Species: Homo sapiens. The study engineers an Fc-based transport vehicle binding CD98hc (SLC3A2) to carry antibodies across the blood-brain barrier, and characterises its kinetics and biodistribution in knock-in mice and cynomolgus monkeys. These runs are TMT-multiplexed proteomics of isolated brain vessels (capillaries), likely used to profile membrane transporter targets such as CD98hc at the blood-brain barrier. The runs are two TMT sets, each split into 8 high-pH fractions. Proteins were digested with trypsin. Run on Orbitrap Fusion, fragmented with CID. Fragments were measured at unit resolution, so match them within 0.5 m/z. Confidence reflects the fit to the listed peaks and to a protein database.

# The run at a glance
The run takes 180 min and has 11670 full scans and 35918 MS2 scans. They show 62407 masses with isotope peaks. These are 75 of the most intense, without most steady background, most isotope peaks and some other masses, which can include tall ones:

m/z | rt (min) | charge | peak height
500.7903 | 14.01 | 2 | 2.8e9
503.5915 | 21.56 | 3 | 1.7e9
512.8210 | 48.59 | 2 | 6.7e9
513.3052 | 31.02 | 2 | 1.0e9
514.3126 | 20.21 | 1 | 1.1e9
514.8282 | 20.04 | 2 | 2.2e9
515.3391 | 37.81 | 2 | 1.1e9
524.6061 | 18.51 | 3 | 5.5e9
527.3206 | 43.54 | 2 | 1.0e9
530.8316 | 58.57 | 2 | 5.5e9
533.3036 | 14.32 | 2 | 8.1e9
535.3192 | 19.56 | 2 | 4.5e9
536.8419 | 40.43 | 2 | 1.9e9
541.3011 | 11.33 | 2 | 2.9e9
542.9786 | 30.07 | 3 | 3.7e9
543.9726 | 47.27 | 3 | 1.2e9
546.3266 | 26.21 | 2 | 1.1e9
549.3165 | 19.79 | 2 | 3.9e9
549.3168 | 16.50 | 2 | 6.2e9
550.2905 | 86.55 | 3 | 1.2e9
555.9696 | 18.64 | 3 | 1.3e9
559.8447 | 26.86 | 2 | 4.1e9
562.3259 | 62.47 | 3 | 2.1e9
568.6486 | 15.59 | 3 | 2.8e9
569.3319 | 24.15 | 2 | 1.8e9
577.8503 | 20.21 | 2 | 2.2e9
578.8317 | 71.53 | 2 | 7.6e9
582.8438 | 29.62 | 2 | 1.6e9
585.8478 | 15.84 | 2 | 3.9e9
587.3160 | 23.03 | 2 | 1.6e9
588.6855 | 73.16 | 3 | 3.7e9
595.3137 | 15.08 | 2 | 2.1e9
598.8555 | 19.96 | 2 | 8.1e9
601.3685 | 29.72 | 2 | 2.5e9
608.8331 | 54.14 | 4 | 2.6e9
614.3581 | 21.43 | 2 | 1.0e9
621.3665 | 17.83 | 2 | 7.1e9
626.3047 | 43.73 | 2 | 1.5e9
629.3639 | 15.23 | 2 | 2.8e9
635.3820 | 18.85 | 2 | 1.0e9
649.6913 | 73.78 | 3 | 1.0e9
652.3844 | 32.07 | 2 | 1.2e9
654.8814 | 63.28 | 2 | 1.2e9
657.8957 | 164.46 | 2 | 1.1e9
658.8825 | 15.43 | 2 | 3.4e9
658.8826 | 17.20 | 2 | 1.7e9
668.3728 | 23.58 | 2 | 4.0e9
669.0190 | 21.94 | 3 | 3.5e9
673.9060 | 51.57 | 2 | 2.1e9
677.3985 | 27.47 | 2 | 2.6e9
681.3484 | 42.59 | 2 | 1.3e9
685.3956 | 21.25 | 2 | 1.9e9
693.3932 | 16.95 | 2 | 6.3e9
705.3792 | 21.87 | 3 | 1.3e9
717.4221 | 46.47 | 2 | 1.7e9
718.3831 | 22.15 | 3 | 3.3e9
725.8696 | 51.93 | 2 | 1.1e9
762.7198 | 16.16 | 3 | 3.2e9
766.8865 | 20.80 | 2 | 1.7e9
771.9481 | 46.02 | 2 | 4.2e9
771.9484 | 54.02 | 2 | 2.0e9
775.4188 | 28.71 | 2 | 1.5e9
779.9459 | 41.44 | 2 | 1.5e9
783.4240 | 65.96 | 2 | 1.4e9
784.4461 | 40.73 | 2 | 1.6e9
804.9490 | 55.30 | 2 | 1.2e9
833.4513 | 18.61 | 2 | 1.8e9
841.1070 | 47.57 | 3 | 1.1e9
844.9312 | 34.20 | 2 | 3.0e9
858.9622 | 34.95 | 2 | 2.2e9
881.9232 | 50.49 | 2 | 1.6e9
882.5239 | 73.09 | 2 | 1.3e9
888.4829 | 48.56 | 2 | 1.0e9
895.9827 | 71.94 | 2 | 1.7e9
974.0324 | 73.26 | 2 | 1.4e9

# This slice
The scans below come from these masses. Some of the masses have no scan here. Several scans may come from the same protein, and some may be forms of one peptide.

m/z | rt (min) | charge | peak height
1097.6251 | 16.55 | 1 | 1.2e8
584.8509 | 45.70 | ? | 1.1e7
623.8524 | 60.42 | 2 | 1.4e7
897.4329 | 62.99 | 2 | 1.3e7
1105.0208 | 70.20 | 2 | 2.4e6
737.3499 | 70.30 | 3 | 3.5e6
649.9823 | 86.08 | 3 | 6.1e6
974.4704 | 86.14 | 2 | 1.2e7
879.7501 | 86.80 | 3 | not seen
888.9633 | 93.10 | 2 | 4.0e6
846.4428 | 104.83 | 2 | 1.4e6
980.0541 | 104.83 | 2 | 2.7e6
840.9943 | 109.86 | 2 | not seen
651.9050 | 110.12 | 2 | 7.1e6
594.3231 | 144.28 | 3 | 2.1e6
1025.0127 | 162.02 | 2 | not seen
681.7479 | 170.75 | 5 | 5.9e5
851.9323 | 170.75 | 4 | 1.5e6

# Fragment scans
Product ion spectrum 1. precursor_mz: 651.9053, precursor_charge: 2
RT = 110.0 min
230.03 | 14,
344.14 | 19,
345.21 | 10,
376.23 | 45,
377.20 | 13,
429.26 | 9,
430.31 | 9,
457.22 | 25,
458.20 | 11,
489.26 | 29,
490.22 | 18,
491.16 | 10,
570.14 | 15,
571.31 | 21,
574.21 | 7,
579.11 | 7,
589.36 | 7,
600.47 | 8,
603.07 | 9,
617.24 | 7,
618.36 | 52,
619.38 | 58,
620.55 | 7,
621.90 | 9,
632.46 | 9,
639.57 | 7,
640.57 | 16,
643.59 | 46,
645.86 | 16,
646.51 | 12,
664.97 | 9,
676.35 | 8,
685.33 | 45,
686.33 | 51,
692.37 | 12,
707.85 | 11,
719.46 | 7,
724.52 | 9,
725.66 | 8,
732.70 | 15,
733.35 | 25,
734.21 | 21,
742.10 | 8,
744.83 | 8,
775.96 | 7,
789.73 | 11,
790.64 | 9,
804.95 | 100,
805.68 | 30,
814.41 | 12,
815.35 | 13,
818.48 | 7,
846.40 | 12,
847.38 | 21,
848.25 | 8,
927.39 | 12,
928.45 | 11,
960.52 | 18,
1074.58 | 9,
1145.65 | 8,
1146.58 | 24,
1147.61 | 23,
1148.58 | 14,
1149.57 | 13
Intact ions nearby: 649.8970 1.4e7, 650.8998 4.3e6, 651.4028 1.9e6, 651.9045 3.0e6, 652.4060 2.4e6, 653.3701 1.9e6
Interpretation: (+229.16)-NILDEIK(+229.16)
Match confidence: 90%
Other possibilities: (+229.16)-NILDELK(+229.16), 5%
Interpreted peaks (first sequence): {"y3+": 618.36, "b4+": 685.33, "y1+": 376.23, "y2+": 489.26, "b2+": 457.22, "y4+": 733.35, "b1+": 344.14, "y1+ M+1": 377.20, "b5+": 814.41, "y5+": 846.40, "b6+": 927.39, "a2+": 429.26}

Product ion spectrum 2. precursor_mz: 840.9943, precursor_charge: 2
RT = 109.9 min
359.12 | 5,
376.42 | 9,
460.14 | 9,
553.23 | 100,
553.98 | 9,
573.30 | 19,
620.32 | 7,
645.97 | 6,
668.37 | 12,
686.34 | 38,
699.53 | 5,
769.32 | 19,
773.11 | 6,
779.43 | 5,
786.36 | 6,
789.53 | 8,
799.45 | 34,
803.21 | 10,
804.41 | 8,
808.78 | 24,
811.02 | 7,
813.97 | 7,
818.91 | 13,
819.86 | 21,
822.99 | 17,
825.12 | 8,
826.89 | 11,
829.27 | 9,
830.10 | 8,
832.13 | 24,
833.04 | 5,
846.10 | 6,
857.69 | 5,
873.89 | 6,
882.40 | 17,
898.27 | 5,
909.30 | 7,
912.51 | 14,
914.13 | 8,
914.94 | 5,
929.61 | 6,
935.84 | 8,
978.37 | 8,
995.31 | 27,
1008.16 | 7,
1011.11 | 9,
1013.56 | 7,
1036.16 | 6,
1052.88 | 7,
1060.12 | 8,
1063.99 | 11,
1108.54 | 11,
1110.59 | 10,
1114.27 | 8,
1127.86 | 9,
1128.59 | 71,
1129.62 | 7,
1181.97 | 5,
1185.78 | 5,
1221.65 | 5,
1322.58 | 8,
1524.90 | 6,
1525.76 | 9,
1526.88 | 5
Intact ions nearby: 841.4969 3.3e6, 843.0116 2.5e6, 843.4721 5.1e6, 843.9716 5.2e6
Interpretation: (+229.16)-ETLILITN(+0.98)GLHAR
Match confidence: 99%
Interpreted peaks: {"y5+": 553.23, "b8+": 1128.59, "b4+": 686.34, "b5+": 799.45, "p-H2O++": 832.13, "y7+": 769.32, "b3+": 573.30, "y8+": 882.40, "b6+": 912.51, "b4-H2O+": 668.37, "y10+": 1108.54, "b8-H2O+": 1110.59, "b2+": 460.14, "y12+": 1322.58, "y9-NH3+": 978.37, "b7+": 1013.56, "b8+ M+1": 1129.62, "b9+": 1185.78, "y11+": 1221.65, "b1+": 359.12}

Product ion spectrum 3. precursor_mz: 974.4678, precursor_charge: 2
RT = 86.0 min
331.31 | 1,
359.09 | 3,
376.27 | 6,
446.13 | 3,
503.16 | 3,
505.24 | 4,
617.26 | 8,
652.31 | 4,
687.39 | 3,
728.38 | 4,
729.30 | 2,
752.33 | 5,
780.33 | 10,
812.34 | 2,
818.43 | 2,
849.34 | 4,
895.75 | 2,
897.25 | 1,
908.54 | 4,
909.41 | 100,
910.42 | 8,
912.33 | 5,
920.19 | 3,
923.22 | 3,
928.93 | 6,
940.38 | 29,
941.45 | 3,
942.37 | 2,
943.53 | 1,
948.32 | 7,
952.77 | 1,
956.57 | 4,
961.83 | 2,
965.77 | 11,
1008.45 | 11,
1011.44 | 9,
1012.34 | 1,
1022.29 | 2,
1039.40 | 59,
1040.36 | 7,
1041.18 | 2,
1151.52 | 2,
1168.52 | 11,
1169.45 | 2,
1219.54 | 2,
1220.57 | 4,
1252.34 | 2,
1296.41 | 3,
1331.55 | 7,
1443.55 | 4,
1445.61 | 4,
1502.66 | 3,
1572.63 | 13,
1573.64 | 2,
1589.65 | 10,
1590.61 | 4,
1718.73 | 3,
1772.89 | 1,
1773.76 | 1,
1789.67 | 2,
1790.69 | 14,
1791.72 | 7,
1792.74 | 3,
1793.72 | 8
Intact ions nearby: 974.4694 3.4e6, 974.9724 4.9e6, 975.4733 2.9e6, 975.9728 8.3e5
Interpretation: (+229.16)-ESGNYC(+57.02)VPC(+57.02)FEK(+229.16)
Match confidence: 99%
Interpreted peaks: {"y5+": 909.41, "b7+": 1039.40, "b6+": 940.38, "b11+": 1572.63, "y7+": 1168.52, "y6+": 1008.45, "y11+": 1589.65, "b5+": 780.33, "a7+": 1011.44, "y5+ M+1": 910.42, "b4+": 617.26, "b7+ M+1": 1040.36, "y8+": 1331.55, "y1+": 376.27, "a6+": 912.33, "a5+": 752.33, "y11+ M+1": 1590.61, "y2+": 505.24, "y3+": 652.31, "b10+": 1443.55, "y9+": 1445.61, "b3+": 503.16, "y10+": 1502.66, "b1+": 359.09, "b9+": 1296.41, "b6+ M+1": 941.45, "b2+": 446.13, "b6-NH3+": 923.22, "y4+": 812.34, "b11+ M+1": 1573.64, "y7-NH3+": 1151.52, "y7+ M+1": 1169.45}

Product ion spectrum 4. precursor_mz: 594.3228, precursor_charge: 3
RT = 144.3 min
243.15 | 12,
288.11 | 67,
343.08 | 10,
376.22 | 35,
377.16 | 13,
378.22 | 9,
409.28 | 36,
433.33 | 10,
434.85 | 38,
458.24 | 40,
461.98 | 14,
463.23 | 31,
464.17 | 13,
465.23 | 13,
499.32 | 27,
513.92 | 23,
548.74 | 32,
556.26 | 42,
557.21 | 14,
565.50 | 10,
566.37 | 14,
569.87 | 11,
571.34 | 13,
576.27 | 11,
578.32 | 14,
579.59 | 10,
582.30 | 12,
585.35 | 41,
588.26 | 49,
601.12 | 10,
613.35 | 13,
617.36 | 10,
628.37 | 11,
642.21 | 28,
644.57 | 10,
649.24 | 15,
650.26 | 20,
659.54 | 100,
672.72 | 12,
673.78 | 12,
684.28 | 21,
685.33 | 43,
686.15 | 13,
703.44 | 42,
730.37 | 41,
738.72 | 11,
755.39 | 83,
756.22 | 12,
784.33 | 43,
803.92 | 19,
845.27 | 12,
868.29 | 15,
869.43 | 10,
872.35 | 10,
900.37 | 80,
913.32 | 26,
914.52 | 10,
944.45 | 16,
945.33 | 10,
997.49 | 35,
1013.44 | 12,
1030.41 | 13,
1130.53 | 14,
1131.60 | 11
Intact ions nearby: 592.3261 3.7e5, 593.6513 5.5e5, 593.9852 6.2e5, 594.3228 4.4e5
Interpretation: (+229.16)-EPWILEVEFPHR
Match confidence: 99%
Interpreted peaks: {"b4+": 755.39, "p-H2O+++": 588.26, "y5+": 685.33, "y6+": 784.33, "y4+": 556.26, "y3+": 409.28, "b6+": 997.49, "b7++": 548.74, "b3+": 642.21, "b6++": 499.32, "y7+": 913.32, "y8++": 513.92, "b11++": 803.92, "y4+ M+1": 557.21, "b8++": 613.35, "y5+ M+1": 686.15, "b4+ M+1": 756.22, "y5++ or y8+++": 343.08}

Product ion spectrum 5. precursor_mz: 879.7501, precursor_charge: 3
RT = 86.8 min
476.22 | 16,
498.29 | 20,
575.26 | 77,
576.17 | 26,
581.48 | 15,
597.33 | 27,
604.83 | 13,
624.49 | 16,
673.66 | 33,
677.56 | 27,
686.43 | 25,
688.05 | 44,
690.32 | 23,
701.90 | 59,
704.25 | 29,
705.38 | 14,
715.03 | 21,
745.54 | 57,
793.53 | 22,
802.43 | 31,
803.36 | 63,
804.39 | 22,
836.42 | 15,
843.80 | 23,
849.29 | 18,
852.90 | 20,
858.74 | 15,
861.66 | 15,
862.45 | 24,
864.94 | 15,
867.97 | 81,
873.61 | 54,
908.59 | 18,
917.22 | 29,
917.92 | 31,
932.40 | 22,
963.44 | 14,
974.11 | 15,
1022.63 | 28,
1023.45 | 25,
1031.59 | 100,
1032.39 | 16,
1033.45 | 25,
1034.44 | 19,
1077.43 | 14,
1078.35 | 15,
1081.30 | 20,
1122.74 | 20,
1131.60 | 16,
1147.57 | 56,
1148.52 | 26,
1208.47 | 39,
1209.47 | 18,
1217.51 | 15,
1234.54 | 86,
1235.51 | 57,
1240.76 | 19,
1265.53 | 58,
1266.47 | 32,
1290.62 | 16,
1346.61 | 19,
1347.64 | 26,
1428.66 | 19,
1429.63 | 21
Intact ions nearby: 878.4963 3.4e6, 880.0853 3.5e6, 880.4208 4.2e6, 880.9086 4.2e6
Interpretation: (+229.16)-NSC(+57.02)IVC(+57.02)NMGHSNTEIDVTSLR via the M+1 peak
Match confidence: 75%
Other possibilities: (+229.16)-N(+0.98)SC(+57.02)IVC(+57.02)NMGHSNTEIDVTSLR, 10%
Interpreted peaks (first sequence): {"b16++": 1031.59, "y11+": 1234.54, "y5+": 575.26, "y7+ or b5+": 803.36, "b10++": 701.90, "b9+": 1265.53, "b11++": 745.54, "y11+ M+1": 1235.51, "y10+": 1147.57, "p-H2O+++": 873.61, "b8+": 1208.47, "b9+ M+1": 1266.47, "b12++": 802.43, "y16++ or b14++": 917.22, "b4+": 704.25, "y5+ M+1": 576.17, "y10+ M+1": 1148.52, "y9+": 1033.45, "y12++": 686.43, "b13-H2O++": 843.80, "y6+": 690.32, "y8+": 932.40, "y13+ M+1": 1429.63, "y13++": 715.03, "b13++": 852.90, "y9+ M+1": 1034.44, "y13+": 1428.66, "b8+ M+1": 1209.47, "y4+": 476.22, "b18++": 1131.60, "b15++": 974.11, "y11-NH3+": 1217.51, "b7+": 1077.43, "b6+": 963.44, "b4+ M+1": 705.38}

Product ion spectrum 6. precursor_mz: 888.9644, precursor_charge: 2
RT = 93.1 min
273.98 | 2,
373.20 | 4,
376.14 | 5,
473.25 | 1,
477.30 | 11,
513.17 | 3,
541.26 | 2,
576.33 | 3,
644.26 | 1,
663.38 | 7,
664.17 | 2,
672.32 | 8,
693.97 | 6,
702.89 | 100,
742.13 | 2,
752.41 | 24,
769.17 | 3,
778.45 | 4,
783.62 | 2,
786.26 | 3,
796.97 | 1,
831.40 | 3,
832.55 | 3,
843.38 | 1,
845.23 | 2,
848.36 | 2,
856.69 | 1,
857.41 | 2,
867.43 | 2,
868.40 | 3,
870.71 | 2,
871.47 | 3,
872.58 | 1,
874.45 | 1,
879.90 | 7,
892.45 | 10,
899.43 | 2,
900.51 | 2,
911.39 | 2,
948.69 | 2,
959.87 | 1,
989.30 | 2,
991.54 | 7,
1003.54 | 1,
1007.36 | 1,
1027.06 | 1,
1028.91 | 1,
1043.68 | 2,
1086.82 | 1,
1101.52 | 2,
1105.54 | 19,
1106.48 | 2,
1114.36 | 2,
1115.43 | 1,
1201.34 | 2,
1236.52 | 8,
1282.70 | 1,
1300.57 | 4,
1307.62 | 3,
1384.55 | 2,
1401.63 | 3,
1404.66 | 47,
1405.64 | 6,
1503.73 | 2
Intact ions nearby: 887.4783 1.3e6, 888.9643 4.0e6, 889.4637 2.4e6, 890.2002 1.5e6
Interpretation: LC(+57.02)VPAMNVNDSVTK(+229.16)
Match confidence: 99%
Interpreted peaks: {"y11++": 702.89, "y11+": 1404.66, "y12++": 752.41, "y8+": 1105.54, "y2+": 477.30, "y6+": 892.45, "b6+": 672.32, "y9+": 1236.52, "y7+": 991.54, "y4+": 663.38, "p-H2O++": 879.90, "y11+ M+1": 1405.64, "y11-H2O++": 693.97, "y1+": 376.14, "b3+": 373.20, "b12+": 1300.57, "y5+": 778.45, "b8-NH3+": 868.40, "b7+": 786.26, "y13++": 832.55, "a5+": 513.17, "b7-NH3+": 769.17, "b13+": 1401.63, "y3+": 576.33, "y10+": 1307.62, "b10+": 1114.36, "y12+": 1503.73, "y8+ M+1": 1106.48, "b10+ M+1": 1115.43}

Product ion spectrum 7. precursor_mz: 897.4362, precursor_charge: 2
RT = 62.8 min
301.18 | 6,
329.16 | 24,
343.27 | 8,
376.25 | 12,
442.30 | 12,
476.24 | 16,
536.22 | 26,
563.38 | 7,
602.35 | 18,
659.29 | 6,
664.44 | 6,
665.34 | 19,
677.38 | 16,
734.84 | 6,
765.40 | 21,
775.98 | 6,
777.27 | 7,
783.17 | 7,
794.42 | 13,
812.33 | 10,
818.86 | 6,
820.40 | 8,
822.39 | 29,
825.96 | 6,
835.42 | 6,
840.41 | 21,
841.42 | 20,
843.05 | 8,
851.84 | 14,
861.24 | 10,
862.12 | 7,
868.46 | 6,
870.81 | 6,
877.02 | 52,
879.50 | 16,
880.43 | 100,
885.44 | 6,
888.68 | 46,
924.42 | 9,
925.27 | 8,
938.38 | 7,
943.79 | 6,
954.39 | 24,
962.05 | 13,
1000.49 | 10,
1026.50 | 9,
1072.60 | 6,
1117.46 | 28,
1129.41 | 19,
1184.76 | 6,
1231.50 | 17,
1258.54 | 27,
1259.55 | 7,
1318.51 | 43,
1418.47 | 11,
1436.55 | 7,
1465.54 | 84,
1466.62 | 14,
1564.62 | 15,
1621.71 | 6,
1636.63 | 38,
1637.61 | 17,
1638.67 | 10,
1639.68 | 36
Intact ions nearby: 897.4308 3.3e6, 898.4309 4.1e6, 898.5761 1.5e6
Interpretation: (+229.16)-VFSNYC(+57.02)EEC(+57.02)K(+229.16)
Match confidence: 99%
Interpreted peaks: {"y9+": 1465.54, "p-H2O++": 888.68, "y8+": 1318.51, "b5-H2O+": 822.39, "y6+": 1117.46, "b8+": 1258.54, "y2+": 536.22, "y5+": 954.39, "b1+": 329.16, "b5+": 840.41, "y3+": 665.34, "b7+": 1129.41, "y7+": 1231.50, "b2+": 476.24, "b4+": 677.38, "y9+ M+1": 1466.62, "y4+": 794.42, "y1+": 376.25, "b9+": 1418.47, "b6+": 1000.49, "b3+": 563.38, "b8+ M+1": 1259.55, "y4-NH3+": 777.27, "a1+": 301.18, "b4-H2O+": 659.29}

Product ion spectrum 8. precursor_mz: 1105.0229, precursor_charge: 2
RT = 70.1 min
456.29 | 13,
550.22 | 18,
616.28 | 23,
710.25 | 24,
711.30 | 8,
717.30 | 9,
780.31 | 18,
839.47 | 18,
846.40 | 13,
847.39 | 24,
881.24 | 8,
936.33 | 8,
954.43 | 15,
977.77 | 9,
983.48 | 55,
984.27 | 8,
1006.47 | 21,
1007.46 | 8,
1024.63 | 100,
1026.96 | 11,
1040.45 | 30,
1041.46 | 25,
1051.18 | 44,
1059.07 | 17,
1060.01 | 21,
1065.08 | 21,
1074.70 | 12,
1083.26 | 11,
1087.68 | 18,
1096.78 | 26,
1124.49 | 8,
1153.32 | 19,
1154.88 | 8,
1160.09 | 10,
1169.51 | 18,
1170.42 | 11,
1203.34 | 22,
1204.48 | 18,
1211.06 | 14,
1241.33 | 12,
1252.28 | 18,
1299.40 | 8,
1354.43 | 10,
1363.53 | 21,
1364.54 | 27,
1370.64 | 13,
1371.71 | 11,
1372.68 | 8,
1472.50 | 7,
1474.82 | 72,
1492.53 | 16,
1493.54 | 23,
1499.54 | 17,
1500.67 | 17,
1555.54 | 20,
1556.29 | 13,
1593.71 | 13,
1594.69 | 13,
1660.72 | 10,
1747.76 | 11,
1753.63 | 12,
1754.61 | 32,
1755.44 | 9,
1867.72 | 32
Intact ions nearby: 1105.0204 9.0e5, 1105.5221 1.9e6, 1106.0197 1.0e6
Interpretation: (+229.16)-LLC(+57.02)TEC(+57.02)YSNEC(+57.02)SSK(+229.16)
Match confidence: 99%
Interpreted peaks: {"y7+": 1040.45, "y7+ M+1": 1041.46, "y4+": 710.25, "b3+": 616.28, "y8+": 1203.34, "y9+": 1363.53, "b6+": 1006.47, "y8+ M+1": 1204.48, "y3+": 550.22, "y5+": 839.47, "b7+": 1169.51, "b10+ M+1": 1500.67, "b10+": 1499.54, "y10+": 1492.53, "b9+": 1370.64, "b5+": 846.40, "y11+ M+1": 1594.69, "b2+": 456.29, "y11+": 1593.71, "y12+": 1753.63, "b7+ M+1": 1170.42, "b9+ M+1": 1371.71, "b4+": 717.30, "y6-NH3+": 936.33, "b6+ M+1": 1007.46, "y4+ M+1": 711.30}

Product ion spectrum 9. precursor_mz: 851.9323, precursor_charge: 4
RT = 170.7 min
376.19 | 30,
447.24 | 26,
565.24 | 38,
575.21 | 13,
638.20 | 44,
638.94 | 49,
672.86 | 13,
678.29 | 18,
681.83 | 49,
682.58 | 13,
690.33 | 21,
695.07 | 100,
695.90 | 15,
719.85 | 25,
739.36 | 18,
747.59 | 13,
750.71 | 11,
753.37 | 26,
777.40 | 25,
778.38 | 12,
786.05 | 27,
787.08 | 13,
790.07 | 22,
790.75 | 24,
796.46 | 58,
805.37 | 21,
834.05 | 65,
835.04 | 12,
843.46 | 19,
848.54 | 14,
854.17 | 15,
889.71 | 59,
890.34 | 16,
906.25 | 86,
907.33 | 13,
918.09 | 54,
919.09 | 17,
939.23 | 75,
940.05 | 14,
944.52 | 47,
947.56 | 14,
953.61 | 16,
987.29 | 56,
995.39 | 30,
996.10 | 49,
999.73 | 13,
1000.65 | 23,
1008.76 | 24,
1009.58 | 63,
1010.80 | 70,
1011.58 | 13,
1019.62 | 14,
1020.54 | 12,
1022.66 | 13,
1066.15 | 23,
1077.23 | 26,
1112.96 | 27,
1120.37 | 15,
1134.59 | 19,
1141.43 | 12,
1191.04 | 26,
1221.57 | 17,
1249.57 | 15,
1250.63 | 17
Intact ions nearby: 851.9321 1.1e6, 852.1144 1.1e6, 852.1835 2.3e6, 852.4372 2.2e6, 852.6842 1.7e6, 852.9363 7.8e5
Interpretation: (+229.16)-MDEYVASLHLPSFDAHLTELTDDQAK(+229.16)
Match confidence: 99%
Interpreted peaks: {"b10++": 695.07, "y6+": 906.25, "b25+++": 1010.80, "b20+++": 834.05, "b14++": 918.09, "b16+++ or y10++": 681.83, "b15-H2O++ or b23+++": 944.52, "b9++": 638.20, "y1+": 376.19, "y12++": 786.05, "y19++": 1191.04, "y2+": 447.24, "y4+": 690.33, "y5+": 805.37, "y13++": 843.46, "b15++": 953.61, "y9+": 1249.57, "y7+": 1019.62, "y3+": 575.21, "y6+ M+1": 907.33}

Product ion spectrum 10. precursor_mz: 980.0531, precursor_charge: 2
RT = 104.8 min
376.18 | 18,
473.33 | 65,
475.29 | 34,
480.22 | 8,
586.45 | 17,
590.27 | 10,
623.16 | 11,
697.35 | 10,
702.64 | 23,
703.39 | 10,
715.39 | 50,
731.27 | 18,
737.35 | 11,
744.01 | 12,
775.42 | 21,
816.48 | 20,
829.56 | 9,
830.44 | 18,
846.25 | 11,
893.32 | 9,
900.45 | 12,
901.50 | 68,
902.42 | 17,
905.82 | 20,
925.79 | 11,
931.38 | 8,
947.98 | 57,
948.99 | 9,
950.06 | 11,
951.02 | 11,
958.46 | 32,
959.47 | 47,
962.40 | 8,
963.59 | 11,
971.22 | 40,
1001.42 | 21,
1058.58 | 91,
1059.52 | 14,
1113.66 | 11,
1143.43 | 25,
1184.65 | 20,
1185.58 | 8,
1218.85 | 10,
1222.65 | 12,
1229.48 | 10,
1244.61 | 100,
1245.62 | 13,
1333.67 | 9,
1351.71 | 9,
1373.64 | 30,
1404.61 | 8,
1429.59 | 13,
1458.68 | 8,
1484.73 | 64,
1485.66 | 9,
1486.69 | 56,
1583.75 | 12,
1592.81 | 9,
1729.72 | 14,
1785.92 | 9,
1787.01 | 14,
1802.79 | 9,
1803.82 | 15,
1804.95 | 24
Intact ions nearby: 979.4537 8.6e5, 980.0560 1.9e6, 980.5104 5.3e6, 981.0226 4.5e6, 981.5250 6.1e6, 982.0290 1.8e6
Interpretation: (+229.16)-FRLEAPDADELPK(+229.16)
Match confidence: 99%
Interpreted peaks: {"b9+": 1244.61, "b7+": 1058.58, "y6+": 901.50, "y2+": 473.33, "b11+": 1486.69, "y4+": 715.39, "p-H2O++": 971.22, "b10+": 1373.64, "b4+": 775.42, "y9+": 1184.65, "y5+": 830.44, "y1+": 376.18, "y3+": 586.45, "y6+ M+1": 902.42, "b7+ M+1": 1059.52, "b9+ M+1": 1245.62, "b12+": 1583.75, "b11++": 744.01, "y8+": 1113.66, "y4-H2O+": 697.35, "b5-NH3+": 829.56, "y9+ M+1": 1185.58}

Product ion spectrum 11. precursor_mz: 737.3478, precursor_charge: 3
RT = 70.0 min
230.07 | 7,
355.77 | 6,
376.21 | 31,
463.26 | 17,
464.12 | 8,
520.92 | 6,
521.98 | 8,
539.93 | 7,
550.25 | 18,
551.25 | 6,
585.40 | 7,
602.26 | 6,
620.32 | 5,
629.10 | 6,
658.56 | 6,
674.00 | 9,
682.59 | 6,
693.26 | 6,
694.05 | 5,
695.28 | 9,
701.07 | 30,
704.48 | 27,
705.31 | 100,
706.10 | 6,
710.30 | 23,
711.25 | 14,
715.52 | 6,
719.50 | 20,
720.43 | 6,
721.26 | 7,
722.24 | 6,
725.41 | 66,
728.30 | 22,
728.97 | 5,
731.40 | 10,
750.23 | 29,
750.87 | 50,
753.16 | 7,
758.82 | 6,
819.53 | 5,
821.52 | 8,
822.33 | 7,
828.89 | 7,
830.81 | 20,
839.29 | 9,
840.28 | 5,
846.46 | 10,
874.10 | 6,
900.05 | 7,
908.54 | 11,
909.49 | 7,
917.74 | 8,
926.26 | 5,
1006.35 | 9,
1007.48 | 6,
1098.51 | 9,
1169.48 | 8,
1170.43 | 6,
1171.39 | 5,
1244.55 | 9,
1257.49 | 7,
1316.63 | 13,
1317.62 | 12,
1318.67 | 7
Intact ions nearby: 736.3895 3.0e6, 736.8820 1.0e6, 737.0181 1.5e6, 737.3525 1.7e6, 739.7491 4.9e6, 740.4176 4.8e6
Interpretation: (+229.16)-LLC(+57.02)TEC(+57.02)YSNEC(+57.02)SSK(+229.16) via the M+1 peak
Match confidence: 65%
Other possibilities: (+229.16)-LLC(+57.02)TEC(+57.02)YSN(+0.98)EC(+57.02)SSK(+229.16), 35%
Interpreted peaks (first sequence): {"y1+": 376.21, "b10++": 750.23, "y4+": 710.30, "b11++": 830.81, "y3+": 550.25, "y2+": 463.26, "y4+ M+1": 711.25, "b13-H2O++": 908.54, "b5+": 846.46, "y5+": 839.29, "b6+": 1006.35, "b7+": 1169.48, "b7++": 585.40, "y3+ M+1": 551.25, "y4++": 355.77, "b6+ M+1": 1007.48, "b7+ M+1": 1170.43, "y8++": 602.26, "y4-NH3+": 693.26, "y7++": 520.92, "y5+ M+1": 840.28}

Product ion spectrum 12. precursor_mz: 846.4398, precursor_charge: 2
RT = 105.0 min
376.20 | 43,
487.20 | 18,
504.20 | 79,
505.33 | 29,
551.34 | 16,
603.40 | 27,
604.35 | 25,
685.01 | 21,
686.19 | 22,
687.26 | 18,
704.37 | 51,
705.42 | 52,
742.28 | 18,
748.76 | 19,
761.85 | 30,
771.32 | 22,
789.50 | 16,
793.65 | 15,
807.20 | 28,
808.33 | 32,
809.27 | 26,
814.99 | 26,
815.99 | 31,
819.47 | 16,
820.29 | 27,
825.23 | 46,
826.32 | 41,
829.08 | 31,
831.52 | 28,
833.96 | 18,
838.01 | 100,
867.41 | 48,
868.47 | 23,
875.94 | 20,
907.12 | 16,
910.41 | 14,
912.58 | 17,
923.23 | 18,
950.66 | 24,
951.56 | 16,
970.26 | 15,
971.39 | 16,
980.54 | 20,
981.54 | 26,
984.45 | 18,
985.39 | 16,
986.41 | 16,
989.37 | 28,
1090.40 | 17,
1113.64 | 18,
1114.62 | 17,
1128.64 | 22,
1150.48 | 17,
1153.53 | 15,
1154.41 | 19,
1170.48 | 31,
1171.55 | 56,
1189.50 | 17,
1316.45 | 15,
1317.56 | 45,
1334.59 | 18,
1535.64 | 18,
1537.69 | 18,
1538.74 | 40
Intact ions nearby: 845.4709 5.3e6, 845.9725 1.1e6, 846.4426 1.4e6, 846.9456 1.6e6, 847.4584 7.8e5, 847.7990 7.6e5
Interpretation: (+229.16)-EGYYTYFYK(+229.16)
Match confidence: 90%
Interpreted peaks: {"y1+": 376.20, "y5+": 950.66, "y3+": 686.19, "b4+": 742.28, "y6+": 1113.64, "a3+": 551.34, "y5+ M+1": 951.56, "b7+": 1153.53}

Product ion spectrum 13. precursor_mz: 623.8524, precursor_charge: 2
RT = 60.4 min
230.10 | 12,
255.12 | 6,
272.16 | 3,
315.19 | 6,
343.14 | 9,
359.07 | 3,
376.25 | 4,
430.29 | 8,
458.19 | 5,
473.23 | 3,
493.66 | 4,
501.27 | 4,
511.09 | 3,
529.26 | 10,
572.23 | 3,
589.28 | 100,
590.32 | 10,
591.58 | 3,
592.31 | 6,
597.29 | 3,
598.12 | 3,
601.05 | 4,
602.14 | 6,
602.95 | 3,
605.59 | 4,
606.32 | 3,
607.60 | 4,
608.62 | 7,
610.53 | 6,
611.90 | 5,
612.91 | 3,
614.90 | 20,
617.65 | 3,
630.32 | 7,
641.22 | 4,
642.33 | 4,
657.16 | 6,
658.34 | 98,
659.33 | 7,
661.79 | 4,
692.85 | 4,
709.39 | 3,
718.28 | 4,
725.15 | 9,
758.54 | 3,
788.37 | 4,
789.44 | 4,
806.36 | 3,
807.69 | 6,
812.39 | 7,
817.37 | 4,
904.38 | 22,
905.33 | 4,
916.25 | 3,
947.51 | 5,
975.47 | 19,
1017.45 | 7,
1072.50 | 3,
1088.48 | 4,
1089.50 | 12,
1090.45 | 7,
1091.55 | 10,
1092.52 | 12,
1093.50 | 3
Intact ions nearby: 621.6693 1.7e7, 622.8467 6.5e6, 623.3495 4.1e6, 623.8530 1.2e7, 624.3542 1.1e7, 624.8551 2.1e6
Interpretation: (+229.16)-LSVEPGYPR
Match confidence: 99%
Interpreted peaks: {"y5+": 589.28, "b4+": 658.34, "y8+": 904.38, "p-H2O++": 614.90, "b7+": 975.47, "y5+ M+1": 590.32, "b3+": 529.26, "b1+": 343.14, "b2+": 430.29, "b6+": 812.39, "b4+ M+1": 659.33, "a4+": 630.32, "a1+": 315.19, "y2-NH3+": 255.12, "a7+": 947.51, "y6+": 718.28, "y7+": 817.37, "y8+ M+1": 905.33, "a3+": 501.27, "y2+": 272.16, "y5-NH3+": 572.23, "b8+": 1072.50}

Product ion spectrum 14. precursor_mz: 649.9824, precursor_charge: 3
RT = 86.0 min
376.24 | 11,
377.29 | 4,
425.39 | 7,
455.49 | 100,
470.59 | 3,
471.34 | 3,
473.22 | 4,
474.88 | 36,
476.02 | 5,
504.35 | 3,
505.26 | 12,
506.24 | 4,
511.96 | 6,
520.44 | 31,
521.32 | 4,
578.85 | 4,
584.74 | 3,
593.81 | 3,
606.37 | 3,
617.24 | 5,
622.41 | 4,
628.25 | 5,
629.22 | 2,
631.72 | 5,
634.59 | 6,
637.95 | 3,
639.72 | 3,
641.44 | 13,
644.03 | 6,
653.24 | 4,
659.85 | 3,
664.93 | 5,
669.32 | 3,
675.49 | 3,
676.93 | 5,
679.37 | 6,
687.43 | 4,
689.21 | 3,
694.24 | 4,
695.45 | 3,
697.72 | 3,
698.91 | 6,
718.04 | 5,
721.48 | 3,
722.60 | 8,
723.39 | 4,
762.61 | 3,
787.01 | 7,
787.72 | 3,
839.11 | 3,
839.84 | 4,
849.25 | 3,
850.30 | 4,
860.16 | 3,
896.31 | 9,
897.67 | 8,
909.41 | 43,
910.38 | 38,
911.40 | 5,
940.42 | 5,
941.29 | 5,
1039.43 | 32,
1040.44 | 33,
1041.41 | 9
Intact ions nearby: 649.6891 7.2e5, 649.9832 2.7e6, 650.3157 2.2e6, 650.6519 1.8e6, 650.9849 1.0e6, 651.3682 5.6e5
Same neutral mass as scan 3, in a different charge state and at about the same time. Shared peaks include that scan's b4+, b6+, b7+, y1+, y2+ and y5+.
Interpretation: (+229.16)-ESGNYC(+57.02)VPC(+57.02)FEK(+229.16)
Match confidence: 99%
Interpreted peaks: {"y5++": 455.49, "y5+": 909.41, "b7+": 1039.43, "b7++": 520.44, "y2+": 505.26, "y1+": 376.24, "b10++": 722.60, "b4+": 617.24, "b6+": 940.42, "y2+ M+1": 506.24, "y1+ M+1": 377.29}

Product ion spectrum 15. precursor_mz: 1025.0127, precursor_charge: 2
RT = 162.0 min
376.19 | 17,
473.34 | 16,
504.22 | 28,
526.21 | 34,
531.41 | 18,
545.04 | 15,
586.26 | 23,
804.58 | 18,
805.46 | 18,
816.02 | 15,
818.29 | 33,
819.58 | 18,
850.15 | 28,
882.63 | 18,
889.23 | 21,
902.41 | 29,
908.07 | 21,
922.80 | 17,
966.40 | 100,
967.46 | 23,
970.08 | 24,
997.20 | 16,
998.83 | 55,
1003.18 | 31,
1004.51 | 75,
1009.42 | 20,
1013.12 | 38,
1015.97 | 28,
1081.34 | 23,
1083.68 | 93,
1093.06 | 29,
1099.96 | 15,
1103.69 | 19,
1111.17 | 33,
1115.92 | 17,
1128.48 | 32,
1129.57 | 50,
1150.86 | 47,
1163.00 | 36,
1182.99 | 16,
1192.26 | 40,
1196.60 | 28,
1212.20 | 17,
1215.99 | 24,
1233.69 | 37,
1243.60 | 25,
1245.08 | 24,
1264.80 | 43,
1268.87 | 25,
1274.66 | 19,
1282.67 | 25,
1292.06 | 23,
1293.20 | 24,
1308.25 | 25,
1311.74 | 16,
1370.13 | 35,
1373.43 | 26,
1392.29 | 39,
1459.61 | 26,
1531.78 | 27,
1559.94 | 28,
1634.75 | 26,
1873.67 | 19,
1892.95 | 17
Interpretation: (+229.16)-FIWEYDPTLESTYR
Match confidence: 90%
Interpreted peaks: {"y8+": 966.40, "b6+": 1083.68, "y4+": 526.21, "y12+": 1559.94, "p-H2O++": 1015.97, "y11+": 1373.43, "y8+ M+1": 967.46, "y9+": 1081.34, "b4+": 805.46}

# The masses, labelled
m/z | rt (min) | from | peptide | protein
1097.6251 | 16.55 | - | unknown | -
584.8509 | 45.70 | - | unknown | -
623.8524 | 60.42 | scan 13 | (+229.16)-LSVEPGYPR | MMP24
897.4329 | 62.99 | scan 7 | (+229.16)-VFSNYC(+57.02)EEC(+57.02)K(+229.16) | FHL5
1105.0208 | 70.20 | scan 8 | (+229.16)-LLC(+57.02)TEC(+57.02)YSNEC(+57.02)SSK(+229.16) | FHL5
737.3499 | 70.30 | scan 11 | (+229.16)-LLC(+57.02)TEC(+57.02)YSNEC(+57.02)SSK(+229.16) via the M+1 peak (uncertain) | FHL5
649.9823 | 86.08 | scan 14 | (+229.16)-ESGNYC(+57.02)VPC(+57.02)FEK(+229.16) | FHL5
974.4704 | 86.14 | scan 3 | (+229.16)-ESGNYC(+57.02)VPC(+57.02)FEK(+229.16) | FHL5
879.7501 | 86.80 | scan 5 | (+229.16)-NSC(+57.02)IVC(+57.02)NMGHSNTEIDVTSLR via the M+1 peak (modification uncertain) | AHCYL1
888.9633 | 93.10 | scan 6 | LC(+57.02)VPAMNVNDSVTK(+229.16) | AHCYL1 (or a close relative)
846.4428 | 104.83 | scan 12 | (+229.16)-EGYYTYFYK(+229.16) | MMP24
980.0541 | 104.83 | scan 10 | (+229.16)-FRLEAPDADELPK(+229.16) | ACO2
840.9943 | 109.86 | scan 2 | (+229.16)-ETLILITN(+0.98)GLHAR | HAPLN2
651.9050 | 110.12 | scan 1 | (+229.16)-NILDEIK(+229.16) | RERG (or a close relative)
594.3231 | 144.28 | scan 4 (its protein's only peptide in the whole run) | (+229.16)-EPWILEVEFPHR | ZNF25 (rests on one peptide)
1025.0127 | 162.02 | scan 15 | (+229.16)-FIWEYDPTLESTYR | RERG
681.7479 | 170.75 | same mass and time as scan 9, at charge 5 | (+229.16)-MDEYVASLHLPSFDAHLTELTDDQAK(+229.16) | AHCYL1
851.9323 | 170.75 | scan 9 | (+229.16)-MDEYVASLHLPSFDAHLTELTDDQAK(+229.16) | AHCYL1

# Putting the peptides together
- Scans 1 and 15: 2 peptides of Ras-related and estrogen-regulated growth inhibitor (RERG, Q96A58). These scans cover residues 31-44 and 100-106 of its 199 residues. 1 of the peptides could also come from a close relative.
- Scans 3, 7, 8, 11 and 14: 3 peptides of Four and a half LIM domains protein 5 (FHL5, Q5TD97). These scans cover residues 36-45, 88-101 and 146-157 of its 284 residues.
- Scans 5, 6 and 9: 3 peptides of S-adenosylhomocysteine hydrolase-like protein 1 (AHCYL1, O43865). These scans cover residues 271-284, 390-410 and 488-513 of its 530 residues. 1 of the peptides could also come from a close relative.
- Scans 12 and 13: 2 peptides of Matrix metalloproteinase-24 (MMP24, Q9Y5R2). These scans cover residues 532-540 and 552-560 of its 645 residues.